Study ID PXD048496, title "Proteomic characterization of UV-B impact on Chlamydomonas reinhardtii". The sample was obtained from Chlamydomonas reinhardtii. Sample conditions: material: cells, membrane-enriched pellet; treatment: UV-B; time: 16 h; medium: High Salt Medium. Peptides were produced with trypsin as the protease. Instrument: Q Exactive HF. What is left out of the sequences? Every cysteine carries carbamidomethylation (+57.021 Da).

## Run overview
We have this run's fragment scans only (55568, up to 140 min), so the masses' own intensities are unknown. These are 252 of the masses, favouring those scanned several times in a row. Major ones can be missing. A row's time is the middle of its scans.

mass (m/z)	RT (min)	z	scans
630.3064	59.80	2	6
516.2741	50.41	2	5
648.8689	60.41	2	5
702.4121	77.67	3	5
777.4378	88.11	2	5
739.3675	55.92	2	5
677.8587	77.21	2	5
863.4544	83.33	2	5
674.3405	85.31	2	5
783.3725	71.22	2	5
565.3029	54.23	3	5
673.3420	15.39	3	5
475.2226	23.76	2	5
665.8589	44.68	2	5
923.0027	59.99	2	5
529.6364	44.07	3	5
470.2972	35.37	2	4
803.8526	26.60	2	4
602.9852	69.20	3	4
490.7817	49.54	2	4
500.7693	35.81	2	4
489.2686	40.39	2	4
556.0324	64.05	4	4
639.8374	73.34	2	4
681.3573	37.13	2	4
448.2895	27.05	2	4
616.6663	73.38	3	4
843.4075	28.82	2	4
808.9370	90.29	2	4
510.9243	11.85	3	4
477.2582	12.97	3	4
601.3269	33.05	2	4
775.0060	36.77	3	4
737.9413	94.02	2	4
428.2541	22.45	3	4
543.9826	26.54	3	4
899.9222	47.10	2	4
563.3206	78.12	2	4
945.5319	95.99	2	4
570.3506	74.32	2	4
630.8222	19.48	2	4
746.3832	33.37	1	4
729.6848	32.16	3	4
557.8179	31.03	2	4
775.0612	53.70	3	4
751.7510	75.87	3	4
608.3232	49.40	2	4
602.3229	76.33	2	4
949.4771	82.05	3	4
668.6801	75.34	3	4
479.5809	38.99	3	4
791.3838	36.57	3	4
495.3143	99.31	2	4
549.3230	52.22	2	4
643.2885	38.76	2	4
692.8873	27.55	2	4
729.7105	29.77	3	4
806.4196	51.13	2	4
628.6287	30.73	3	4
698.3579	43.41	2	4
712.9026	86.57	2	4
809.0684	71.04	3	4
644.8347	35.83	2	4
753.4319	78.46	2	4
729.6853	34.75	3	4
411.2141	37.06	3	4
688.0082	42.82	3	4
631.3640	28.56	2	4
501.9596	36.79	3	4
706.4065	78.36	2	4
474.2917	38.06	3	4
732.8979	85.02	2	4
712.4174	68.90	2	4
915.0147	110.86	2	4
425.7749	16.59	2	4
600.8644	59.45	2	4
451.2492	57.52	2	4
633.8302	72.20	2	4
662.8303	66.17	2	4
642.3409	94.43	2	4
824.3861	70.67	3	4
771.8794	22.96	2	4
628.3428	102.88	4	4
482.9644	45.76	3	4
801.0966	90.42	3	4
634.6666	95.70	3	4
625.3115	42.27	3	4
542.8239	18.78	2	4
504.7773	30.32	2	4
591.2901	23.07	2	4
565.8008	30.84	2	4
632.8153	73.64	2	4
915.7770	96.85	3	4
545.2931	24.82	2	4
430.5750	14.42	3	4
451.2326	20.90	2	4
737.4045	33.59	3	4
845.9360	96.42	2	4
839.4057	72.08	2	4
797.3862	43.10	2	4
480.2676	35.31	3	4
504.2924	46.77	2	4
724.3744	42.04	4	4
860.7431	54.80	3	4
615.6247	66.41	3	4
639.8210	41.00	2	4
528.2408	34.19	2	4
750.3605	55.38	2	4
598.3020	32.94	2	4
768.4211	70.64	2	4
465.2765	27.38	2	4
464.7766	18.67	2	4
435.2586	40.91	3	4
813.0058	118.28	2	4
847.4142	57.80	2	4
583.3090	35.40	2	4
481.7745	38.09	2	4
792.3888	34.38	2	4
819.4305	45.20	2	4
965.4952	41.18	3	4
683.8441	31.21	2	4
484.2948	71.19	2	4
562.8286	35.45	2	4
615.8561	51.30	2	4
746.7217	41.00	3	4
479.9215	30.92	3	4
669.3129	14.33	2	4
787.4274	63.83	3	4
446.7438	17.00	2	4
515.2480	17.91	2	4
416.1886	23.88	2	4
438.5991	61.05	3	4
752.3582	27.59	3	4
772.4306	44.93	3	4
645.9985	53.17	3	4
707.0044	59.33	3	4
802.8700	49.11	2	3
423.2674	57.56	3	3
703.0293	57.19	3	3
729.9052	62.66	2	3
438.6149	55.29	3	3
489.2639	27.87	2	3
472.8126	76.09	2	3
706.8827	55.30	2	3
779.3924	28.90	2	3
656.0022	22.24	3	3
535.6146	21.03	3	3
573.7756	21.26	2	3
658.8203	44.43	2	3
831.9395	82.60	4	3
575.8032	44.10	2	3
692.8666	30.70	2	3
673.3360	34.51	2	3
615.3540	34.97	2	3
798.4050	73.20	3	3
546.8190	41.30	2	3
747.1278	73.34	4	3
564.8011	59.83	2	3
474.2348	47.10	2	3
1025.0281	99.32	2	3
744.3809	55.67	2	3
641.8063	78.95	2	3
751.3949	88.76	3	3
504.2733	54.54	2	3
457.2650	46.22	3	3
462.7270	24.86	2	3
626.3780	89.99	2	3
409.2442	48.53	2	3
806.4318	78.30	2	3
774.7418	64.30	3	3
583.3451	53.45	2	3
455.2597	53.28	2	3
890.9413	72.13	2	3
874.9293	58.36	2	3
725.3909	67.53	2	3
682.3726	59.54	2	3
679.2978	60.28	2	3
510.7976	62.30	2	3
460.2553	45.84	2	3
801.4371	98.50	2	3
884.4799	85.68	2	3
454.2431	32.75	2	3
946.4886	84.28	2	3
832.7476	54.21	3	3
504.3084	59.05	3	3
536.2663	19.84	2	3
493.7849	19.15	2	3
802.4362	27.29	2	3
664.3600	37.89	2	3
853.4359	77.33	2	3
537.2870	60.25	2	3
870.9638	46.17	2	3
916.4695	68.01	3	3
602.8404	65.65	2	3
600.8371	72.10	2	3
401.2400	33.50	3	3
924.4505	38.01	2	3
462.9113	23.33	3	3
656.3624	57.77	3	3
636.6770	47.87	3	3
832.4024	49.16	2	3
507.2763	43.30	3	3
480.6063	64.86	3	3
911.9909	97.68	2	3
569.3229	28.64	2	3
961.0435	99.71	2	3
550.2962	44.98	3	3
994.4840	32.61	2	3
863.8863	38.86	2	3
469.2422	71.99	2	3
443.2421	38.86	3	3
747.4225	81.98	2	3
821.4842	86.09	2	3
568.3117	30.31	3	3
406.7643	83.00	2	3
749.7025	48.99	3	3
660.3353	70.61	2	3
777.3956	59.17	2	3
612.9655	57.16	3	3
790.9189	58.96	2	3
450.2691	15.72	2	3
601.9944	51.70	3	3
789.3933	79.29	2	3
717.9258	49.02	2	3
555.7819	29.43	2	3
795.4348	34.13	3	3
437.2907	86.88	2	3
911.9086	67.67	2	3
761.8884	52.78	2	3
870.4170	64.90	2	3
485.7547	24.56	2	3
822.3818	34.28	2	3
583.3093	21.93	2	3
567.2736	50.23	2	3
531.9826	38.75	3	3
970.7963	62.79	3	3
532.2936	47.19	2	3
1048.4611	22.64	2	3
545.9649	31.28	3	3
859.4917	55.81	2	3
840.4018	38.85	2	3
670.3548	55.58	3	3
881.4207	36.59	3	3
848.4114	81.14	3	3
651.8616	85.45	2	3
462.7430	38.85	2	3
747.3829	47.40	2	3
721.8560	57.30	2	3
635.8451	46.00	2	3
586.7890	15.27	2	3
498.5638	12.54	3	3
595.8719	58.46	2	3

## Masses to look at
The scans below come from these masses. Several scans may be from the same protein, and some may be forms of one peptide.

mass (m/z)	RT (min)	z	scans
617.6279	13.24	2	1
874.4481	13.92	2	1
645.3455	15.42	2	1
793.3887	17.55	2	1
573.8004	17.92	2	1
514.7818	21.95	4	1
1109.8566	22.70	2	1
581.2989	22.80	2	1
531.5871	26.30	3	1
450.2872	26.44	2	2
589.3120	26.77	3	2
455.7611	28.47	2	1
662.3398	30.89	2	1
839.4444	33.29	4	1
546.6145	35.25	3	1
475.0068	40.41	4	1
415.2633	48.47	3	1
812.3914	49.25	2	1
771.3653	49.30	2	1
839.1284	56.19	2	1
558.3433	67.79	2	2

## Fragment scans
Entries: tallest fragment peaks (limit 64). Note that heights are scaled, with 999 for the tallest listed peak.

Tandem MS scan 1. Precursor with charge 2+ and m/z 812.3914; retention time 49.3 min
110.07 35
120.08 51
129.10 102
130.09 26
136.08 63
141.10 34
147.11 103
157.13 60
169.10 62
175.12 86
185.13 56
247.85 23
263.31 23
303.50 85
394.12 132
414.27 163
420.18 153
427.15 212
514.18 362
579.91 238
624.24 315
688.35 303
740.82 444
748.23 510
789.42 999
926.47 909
Top candidate: [Gln->pyro-Glu]-QEADSLAHWGLNTAK
Est. probability: 0.90
Fragment ions:
147.11 y1
789.42 y7
926.47 y8
427.15 b4
514.18 b5
129.10 y1-H2O
130.09 y1-NH3
157.13 internal LA-CO
185.13 internal LA
110.07 Imm-H

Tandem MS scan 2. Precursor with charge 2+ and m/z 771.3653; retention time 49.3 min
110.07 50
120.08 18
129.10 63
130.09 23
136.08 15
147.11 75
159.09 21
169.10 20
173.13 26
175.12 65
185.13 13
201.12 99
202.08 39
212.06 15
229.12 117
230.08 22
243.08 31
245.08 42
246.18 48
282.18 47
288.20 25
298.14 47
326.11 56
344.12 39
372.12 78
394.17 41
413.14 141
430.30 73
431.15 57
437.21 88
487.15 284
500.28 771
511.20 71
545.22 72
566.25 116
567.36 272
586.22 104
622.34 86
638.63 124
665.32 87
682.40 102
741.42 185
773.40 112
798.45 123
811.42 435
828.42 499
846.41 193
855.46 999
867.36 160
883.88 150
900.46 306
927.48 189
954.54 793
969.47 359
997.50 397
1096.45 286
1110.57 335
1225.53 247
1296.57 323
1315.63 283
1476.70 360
Top candidate: [Formyl]-SISNDWEDHLAVK
Est. probability: 0.85
Fragment ions:
147.11 y1
246.18 y2
430.30 y4
567.36 y5
682.40 y6
811.42 y7
997.50 y8
229.12 b2
545.22 b5
1225.53 b10
1296.57 b11
129.10 y1-H2O
130.09 y1-NH3
298.14 b3-H2O
201.12 a2
437.21 internal DHLA
110.07 Imm-H
159.09 Imm-W

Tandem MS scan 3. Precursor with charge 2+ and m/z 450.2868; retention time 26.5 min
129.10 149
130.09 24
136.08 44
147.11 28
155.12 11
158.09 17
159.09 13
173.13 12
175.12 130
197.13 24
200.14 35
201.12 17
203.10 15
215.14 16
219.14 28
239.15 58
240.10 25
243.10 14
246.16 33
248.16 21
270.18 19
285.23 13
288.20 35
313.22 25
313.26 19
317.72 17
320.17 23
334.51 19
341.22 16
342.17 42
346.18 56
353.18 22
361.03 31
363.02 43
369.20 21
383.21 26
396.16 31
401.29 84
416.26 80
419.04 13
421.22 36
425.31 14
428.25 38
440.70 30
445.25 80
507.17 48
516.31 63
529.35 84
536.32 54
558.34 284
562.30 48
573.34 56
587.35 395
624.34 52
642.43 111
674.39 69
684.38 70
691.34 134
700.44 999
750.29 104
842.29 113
Top candidate: AKLADLLR
Est. probability: 0.99
Fragment ions:
175.12 y1
288.20 y2
401.29 y3
516.31 y4
587.35 y5
700.44 y6
200.14 b2
313.22 b3
158.09 y1-NH3
285.23 a3

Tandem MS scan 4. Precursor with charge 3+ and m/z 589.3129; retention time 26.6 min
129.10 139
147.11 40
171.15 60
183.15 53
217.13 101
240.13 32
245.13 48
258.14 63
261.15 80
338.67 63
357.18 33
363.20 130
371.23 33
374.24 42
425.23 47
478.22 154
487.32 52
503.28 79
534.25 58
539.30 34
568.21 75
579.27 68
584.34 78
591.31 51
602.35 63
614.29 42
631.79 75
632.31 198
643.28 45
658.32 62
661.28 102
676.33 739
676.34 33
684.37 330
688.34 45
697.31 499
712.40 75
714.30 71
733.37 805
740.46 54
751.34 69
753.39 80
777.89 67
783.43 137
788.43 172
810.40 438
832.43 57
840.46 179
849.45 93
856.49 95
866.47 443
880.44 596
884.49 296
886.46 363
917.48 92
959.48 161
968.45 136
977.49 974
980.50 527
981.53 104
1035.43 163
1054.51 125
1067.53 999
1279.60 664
Top candidate: KVQEVQHEWDLLNK
Est. probability: 0.99
Fragment ions:
147.11 y1
261.15 y2
374.24 y3
487.32 y4
602.35 y5
788.43 y6
917.48 y7
1054.51 y8
584.34 b5
712.40 b6
849.45 b7
425.23 b7^2
1279.60 b10
753.39 b12^2
810.40 b13^2
129.10 y1-H2O
832.43 b7-NH3
631.79 b10-NH3^2

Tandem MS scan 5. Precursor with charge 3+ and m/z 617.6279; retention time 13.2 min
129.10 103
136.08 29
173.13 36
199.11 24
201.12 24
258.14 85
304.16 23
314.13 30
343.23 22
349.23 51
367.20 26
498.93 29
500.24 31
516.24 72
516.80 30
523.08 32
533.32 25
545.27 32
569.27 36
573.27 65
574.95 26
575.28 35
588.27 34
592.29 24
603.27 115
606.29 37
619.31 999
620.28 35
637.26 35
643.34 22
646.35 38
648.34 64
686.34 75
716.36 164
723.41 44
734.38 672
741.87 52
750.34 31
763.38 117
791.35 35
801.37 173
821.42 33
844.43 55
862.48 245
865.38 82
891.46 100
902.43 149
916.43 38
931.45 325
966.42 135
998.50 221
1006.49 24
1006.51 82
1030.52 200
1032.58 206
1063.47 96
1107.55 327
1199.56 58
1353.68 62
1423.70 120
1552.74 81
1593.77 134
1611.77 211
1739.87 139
Top candidate: EAPEANAHVSQLSPEDR with an M+1 precursor
Est. probability: 0.90
Fragment ions:
516.24 y4
603.27 y5
716.36 y6
844.43 y7
931.45 y8
1030.52 y9
1423.70 y13
1552.74 y14
575.28 y10-H2O^2

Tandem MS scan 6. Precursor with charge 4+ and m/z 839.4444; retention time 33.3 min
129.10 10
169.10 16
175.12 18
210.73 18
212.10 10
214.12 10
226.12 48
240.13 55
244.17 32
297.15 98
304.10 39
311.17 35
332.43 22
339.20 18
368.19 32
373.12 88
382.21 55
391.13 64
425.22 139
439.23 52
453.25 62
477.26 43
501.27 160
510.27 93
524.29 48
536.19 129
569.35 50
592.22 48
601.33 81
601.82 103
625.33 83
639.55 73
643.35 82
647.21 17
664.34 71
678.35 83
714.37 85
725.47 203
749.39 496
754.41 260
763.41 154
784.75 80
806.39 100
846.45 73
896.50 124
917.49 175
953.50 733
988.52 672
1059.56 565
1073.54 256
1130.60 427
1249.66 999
Top candidate: APAGAAAPAAPAAAAAAAPQAQPAAVPQAPAAAAAPAADK
Est. probability: 0.90
Fragment ions:
501.27 y5
643.35 y7
714.37 y8
953.50 y11
477.26 y11^2
1249.66 y14
625.33 y14^2
169.10 b2
240.13 b3
297.15 b4
368.19 b5
439.23 b6
510.27 b7
678.35 b9
749.39 b10
846.45 b11
917.49 b12
988.52 b13
1059.56 b14
1130.60 b15
129.10 y1-H2O
214.12 internal AAA
226.12 internal PQ
311.17 internal AAAP
339.20 internal PAAV
382.21 internal PAAAA
425.22 internal PQAQ
453.25 internal PAAAAA

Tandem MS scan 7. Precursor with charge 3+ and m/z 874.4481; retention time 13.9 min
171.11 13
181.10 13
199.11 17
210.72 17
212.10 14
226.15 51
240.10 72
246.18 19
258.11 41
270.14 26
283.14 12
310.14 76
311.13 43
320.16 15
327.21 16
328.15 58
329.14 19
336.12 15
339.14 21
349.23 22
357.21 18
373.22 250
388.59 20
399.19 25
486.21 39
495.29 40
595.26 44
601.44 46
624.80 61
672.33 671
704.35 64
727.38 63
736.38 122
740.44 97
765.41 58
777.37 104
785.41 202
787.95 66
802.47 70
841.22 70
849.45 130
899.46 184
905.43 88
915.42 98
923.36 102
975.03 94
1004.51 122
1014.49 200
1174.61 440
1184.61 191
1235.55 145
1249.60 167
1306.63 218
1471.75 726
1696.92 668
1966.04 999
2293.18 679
Top candidate: EQAPTEPATPKPEAPSTSGEKIEVK
Est. probability: 0.90
Fragment ions:
246.18 y2
373.22 y6^2
802.47 y7
1174.61 y11
1471.75 y14
736.38 y14^2
1696.92 y16
899.46 y17^2
1966.04 y19
2293.18 y22
258.11 b2
329.14 b3
357.21 y3-H2O
727.38 y14-H2O^2
975.03 y19-NH3^2
240.10 b2-H2O
311.13 b3-H2O
171.11 internal PT-CO
181.10 internal PT-H2O
199.11 internal PT
226.15 internal PK
270.14 internal APT
310.14 internal PTE-H2O
328.15 internal PTE
399.19 internal APTE
495.29 internal PATPK

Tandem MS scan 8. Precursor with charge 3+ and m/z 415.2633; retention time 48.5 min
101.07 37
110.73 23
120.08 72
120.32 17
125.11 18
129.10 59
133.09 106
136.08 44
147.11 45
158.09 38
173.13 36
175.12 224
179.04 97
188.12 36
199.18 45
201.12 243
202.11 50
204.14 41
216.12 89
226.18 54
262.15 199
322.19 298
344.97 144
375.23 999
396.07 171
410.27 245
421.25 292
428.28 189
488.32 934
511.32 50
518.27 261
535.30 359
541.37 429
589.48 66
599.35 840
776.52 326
Top candidate: KVLSLSQILSR
Est. probability: 0.99
Fragment ions:
175.12 y1
262.15 y2
375.23 y3
188.12 y3^2
488.32 y4
428.28 b4
541.37 b5
158.09 y1-NH3
599.35 y5-NH3
410.27 b4-H2O
173.13 internal LS-CO
201.12 internal LS
101.07 Imm-Q

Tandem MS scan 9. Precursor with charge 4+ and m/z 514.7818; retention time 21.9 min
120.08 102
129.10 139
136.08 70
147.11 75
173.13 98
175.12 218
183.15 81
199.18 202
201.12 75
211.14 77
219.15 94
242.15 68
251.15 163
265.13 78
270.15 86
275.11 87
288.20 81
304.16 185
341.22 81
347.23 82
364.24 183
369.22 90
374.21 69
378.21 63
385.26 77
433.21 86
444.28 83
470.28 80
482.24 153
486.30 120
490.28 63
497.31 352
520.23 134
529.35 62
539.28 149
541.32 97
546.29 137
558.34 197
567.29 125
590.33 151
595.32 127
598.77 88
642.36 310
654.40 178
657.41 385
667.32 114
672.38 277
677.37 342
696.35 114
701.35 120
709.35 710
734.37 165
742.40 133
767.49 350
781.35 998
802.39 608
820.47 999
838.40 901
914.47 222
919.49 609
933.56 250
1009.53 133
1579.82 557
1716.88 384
Top candidate: IILHLKEDQKEYLEER
Est. probability: 0.99
Fragment ions:
175.12 y1
304.16 y2
433.21 y3
546.29 y4
709.35 y5
838.40 y6
1579.82 y12
1716.88 y13
265.13 y4-NH3^2
199.18 a2
364.24 internal ILH
136.08 Imm-Y

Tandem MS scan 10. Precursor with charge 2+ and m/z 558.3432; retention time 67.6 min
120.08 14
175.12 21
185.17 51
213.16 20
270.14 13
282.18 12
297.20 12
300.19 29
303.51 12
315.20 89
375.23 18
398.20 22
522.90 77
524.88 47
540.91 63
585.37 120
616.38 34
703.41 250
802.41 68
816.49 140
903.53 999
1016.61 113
Relative to scan 8, this peptide measures about 128.10 Da lighter. The peaks in common include that scan's y1 and y3. Moved by the same mass: that scan's b4 to 300.19 (b3 here).
Top candidate: VLSLSQILSR
Est. probability: 0.99
Fragment ions:
175.12 y1
375.23 y3
616.38 y5
703.41 y6
816.49 y7
903.53 y8
1016.61 y9
213.16 b2
300.19 b3
282.18 b3-H2O
185.17 a2

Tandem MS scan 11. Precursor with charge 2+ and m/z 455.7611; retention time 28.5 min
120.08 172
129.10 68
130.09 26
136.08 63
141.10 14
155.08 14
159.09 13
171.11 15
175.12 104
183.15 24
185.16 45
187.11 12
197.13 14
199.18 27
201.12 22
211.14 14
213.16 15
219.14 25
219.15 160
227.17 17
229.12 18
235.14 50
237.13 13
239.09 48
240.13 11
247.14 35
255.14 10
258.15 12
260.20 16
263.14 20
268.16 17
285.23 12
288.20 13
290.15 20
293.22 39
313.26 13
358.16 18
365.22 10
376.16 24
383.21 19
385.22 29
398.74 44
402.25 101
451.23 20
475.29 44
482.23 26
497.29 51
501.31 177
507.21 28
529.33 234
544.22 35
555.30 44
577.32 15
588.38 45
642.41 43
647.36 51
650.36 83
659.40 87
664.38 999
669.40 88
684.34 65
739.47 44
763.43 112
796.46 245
Top candidate: FVYVLNR
Est. probability: 0.95
Fragment ions:
175.12 y1
402.25 y3
501.31 y4
664.38 y5
247.14 b2
385.22 y3-NH3
647.36 y5-NH3
219.15 a2
185.16 internal VL-CO
213.16 internal VL
235.14 internal VY-CO
263.14 internal VY
475.29 internal VYVL
120.08 Imm-F
136.08 Imm-Y

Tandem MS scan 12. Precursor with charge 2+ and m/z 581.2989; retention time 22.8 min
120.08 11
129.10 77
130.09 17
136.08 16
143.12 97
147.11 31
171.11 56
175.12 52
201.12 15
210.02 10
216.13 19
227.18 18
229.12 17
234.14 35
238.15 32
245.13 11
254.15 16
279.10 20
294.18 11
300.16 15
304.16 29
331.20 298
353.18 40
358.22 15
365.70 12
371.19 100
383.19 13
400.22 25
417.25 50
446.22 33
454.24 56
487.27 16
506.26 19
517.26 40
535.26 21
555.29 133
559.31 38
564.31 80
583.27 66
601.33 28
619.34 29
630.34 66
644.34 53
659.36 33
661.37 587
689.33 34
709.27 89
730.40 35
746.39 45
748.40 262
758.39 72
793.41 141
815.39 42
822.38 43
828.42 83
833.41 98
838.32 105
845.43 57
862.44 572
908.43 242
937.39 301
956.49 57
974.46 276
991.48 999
Top candidate: AVENSPFLER
Est. probability: 0.99
Fragment ions:
175.12 y1
304.16 y2
417.25 y3
564.31 y4
661.37 y5
748.40 y6
862.44 y7
991.48 y8
171.11 b2
300.16 b3
400.22 y3-NH3
644.34 y5-NH3
365.70 y6-H2O^2
974.46 y8-NH3
143.12 a2
201.12 internal VE-CO
229.12 internal VE
245.13 internal PF
358.22 internal PFL
120.08 Imm-F

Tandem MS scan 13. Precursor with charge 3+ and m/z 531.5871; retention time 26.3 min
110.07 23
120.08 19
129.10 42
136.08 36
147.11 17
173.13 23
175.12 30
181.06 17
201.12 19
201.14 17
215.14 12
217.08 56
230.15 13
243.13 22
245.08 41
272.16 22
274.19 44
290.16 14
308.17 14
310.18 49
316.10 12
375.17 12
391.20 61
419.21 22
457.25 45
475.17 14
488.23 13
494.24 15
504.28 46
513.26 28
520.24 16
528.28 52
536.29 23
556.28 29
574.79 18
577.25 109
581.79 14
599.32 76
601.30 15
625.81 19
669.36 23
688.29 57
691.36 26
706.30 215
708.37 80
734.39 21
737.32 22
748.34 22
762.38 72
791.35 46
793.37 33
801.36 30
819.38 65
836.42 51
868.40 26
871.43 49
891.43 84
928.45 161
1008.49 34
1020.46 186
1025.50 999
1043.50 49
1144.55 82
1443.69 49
Top candidate: DEVTKEEYAAFYK
Est. probability: 0.99
Fragment ions:
147.11 y1
310.18 y2
457.25 y3
528.28 y4
599.32 y5
762.38 y6
891.43 y7
1020.46 y8
574.79 y9^2
245.08 b2
129.10 y1-H2O
217.08 a2
488.23 internal TKEE
120.08 Imm-F
136.08 Imm-Y

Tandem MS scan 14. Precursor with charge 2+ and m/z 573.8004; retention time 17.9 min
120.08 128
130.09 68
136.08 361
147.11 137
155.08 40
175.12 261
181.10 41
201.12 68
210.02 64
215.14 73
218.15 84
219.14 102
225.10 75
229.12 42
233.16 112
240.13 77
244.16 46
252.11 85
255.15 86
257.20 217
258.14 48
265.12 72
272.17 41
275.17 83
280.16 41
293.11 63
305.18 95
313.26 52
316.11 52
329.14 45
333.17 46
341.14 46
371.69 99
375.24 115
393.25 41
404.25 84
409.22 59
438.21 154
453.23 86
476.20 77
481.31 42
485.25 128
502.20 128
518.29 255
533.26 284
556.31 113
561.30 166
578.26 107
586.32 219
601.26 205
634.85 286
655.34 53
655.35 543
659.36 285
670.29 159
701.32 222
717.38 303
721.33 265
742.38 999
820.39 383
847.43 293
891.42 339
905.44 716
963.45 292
Top candidate: LAAAVCDSLAR
Est. probability: 0.90
Fragment ions:
175.12 y1
561.30 y5
721.33 y6
820.39 y7
891.42 y8
701.32 b7

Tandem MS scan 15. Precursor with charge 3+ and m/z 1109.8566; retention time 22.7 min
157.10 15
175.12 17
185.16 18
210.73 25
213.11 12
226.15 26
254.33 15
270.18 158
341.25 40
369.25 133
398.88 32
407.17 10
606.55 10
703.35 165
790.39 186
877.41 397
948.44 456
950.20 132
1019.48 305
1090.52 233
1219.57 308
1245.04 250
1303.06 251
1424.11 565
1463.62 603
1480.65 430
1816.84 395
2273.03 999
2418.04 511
Top candidate: GVLVINEDAGSPTEEPKQDEEAAASSGSGAQQR
Est. probability: 0.90
Fragment ions:
175.12 y1
703.35 y7
790.39 y8
877.41 y9
948.44 y10
1019.48 y11
1090.52 y12
1219.57 y13
1463.62 y15
1816.84 y18
2273.03 y22
157.10 b2
270.18 b3
369.25 b4
341.25 a4
226.15 internal PK

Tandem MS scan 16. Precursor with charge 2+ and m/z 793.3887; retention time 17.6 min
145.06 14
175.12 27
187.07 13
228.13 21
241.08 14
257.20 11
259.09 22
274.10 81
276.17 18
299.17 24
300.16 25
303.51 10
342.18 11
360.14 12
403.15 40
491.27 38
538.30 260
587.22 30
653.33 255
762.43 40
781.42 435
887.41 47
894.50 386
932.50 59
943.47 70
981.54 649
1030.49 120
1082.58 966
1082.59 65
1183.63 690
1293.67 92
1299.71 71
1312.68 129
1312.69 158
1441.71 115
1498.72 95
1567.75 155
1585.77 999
Top candidate: SGEETTSLKDYVTR
Est. probability: 0.99
Fragment ions:
175.12 y1
276.17 y2
538.30 y4
653.33 y5
781.42 y6
894.50 y7
981.54 y8
491.27 y8^2
1082.59 y9
1183.63 y10
1312.68 y11
1441.71 y12
145.06 b2
274.10 b3
403.15 b4
1585.77 parent
187.07 internal GE
241.08 internal EE-H2O
259.09 internal EE

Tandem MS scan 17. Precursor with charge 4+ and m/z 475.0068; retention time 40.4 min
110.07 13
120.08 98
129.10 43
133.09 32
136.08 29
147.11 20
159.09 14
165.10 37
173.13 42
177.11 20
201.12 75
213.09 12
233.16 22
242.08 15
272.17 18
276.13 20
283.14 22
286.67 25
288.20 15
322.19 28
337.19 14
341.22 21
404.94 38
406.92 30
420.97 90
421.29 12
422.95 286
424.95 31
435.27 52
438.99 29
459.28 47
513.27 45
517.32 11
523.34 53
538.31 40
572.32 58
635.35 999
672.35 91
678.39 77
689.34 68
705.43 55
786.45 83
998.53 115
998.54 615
Top candidate: FQPANNVKPDITHIFR
Est. probability: 0.90
Fragment ions:
322.19 y2
435.27 y3
572.32 y4
286.67 y4^2
337.19 y5^2
786.45 y6
998.54 y8
276.13 b2
110.07 Imm-H
120.08 Imm-F

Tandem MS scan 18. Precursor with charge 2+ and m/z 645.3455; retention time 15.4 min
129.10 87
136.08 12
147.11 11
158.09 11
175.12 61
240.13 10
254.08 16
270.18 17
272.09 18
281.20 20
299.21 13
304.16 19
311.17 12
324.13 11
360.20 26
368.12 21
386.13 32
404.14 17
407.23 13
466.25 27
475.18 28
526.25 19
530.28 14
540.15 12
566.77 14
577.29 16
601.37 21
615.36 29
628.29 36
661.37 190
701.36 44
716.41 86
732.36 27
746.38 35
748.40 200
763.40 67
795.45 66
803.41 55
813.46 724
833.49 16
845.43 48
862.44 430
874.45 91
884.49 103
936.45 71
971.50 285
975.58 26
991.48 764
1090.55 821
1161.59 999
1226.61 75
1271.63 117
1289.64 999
Compared with scan 12, this peptide measures about 128.09 Da heavier. Shared peaks include that scan's y1, y2, y5, y6, y7 and y8. Shifted by that mass: scan 12's b2 to 299.21 (b3 here).
Top candidate: KAVENSPFLER
Est. probability: 0.99
Fragment ions:
175.12 y1
304.16 y2
661.37 y5
748.40 y6
862.44 y7
991.48 y8
1090.55 y9
1161.59 y10
299.21 b3
158.09 y1-NH3
281.20 b3-H2O

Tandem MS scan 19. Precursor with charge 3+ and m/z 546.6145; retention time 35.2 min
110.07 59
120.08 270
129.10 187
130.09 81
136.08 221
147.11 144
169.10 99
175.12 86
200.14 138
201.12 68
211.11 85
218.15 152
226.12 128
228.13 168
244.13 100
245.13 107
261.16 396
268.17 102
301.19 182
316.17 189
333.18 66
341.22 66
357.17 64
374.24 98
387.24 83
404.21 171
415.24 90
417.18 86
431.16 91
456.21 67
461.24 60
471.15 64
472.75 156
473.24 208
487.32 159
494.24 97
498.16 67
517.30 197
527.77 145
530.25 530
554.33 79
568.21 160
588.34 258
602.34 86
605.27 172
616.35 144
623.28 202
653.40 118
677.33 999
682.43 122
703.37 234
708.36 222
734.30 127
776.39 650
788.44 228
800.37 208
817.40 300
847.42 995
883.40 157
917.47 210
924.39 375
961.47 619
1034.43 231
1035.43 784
Against scan 4, this peptide measures about 128.10 Da lighter. Shared peaks include scan 4's y1, y2, y3, y4, y5, y6 and y7.
Top candidate: VQEVQHEWDLLNK
Est. probability: 0.99
Fragment ions:
147.11 y1
261.16 y2
374.24 y3
487.32 y4
602.34 y5
788.44 y6
917.47 y7
527.77 y8^2
228.13 b2
357.17 b3
129.10 y1-H2O
130.09 y1-NH3
244.13 y2-NH3
211.11 b2-NH3
200.14 a2
110.07 Imm-H

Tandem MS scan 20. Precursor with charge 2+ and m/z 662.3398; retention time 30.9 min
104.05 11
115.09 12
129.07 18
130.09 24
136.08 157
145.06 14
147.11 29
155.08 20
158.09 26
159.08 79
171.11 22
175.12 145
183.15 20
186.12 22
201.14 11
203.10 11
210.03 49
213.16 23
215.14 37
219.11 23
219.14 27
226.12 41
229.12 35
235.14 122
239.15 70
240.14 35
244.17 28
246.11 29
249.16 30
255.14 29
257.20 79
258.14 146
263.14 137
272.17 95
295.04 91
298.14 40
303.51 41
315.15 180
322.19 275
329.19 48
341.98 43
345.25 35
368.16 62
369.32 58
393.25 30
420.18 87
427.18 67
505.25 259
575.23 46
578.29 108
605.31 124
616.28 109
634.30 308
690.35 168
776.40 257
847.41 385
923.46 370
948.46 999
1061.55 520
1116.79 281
Top candidate: VYLTNVEGICR
Est. probability: 0.99
Fragment ions:
175.12 y1
505.25 y4
634.30 y5
847.41 y7
948.46 y8
1061.55 y9
263.14 b2
158.09 y1-NH3
616.28 y5-H2O
235.14 a2
171.11 internal GI
215.14 internal LT
229.12 internal VE
136.08 Imm-Y

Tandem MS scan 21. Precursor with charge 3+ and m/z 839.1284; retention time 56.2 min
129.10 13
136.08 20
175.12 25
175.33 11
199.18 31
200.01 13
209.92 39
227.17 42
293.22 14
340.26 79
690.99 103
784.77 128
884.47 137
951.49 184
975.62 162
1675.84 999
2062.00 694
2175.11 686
Top candidate: LLIIAEADHAAVPLAEREDLQAR with an M+1 precursor
Est. probability: 0.60
Fragment ions:
175.12 y1
2175.11 y20
227.17 b2
340.26 b3
199.18 a2

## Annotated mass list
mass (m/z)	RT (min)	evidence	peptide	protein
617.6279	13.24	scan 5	EAPEANAHVSQLSPEDR with an M+1 precursor	-
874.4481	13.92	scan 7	EQAPTEPATPKPEAPSTSGEKIEVK	Uncharacterized protein (A0A2K3D376)
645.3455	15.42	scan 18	KAVENSPFLER	Histidine kinase/HSP90-like ATPase domain-containing protein (A8J1U1)
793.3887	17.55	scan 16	SGEETTSLKDYVTR	Histidine kinase/HSP90-like ATPase domain-containing protein (A8J1U1)
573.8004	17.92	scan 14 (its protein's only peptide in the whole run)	LAAAVCDSLAR	Lon N-terminal domain-containing protein (A0A2K3DD31) (rests on one peptide)
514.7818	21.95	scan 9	IILHLKEDQKEYLEER	Histidine kinase/HSP90-like ATPase domain-containing protein (A8J1U1)
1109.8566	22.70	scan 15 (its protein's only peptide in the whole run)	GVLVINEDAGSPTEEPKQDEEAAASSGSGAQQR	Uncharacterized protein (A0A2K3D1K4) (rests on one peptide)
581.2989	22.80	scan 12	AVENSPFLER	Histidine kinase/HSP90-like ATPase domain-containing protein (A8J1U1)
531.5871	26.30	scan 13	DEVTKEEYAAFYK	Histidine kinase/HSP90-like ATPase domain-containing protein (A8J1U1)
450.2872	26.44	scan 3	AKLADLLR	Histidine kinase/HSP90-like ATPase domain-containing protein (A8J1U1)
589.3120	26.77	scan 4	KVQEVQHEWDLLNK	Histidine kinase/HSP90-like ATPase domain-containing protein (A8J1U1)
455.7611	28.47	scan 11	FVYVLNR	Splicing factor 3B subunit 3 (A0A2K3DHC5)
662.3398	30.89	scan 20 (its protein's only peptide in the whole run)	VYLTNVEGICR	MATH domain-containing protein (A0A2K3D1U9) (rests on one peptide)
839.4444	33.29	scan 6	APAGAAAPAAPAAAAAAAPQAQPAAVPQAPAAAAAPAADK	GBF-interacting protein 1 N-terminal domain-containing protein (A0A2K3DEQ6)
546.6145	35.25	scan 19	VQEVQHEWDLLNK	Histidine kinase/HSP90-like ATPase domain-containing protein (A8J1U1)
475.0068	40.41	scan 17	FQPANNVKPDITHIFR	Ribophorin II (A0A2K3DH22)
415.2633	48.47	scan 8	KVLSLSQILSR	rps18
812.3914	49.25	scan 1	[Gln->pyro-Glu]-QEADSLAHWGLNTAK	Uncharacterized protein (A0A2K3DLG9)
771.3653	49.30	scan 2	[Formyl]-SISNDWEDHLAVK	Histidine kinase/HSP90-like ATPase domain-containing protein (A8J1U1)
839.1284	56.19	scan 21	LLIIAEADHAAVPLAEREDLQAR with an M+1 precursor (uncertain)	Splicing factor 3B subunit 3 (A0A2K3DHC5), if the peptide is right
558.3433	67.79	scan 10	VLSLSQILSR	rps18

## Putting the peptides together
- Scans 2, 3, 4, 9, 12, 13, 16, 18 and 19: 9 peptides of Histidine kinase/HSP90-like ATPase domain-containing protein (CHLRE_09g386750v5, A8J1U1). These scans cover residues 177-192, 252-265, 275-300, 430-437, 443-456 and 473-483 of its 705 residues.
- Scans 8 and 10: 2 peptides of Small ribosomal subunit protein bS18c (rps18, O20032). These scans cover residues 24-34 of its 137 residues.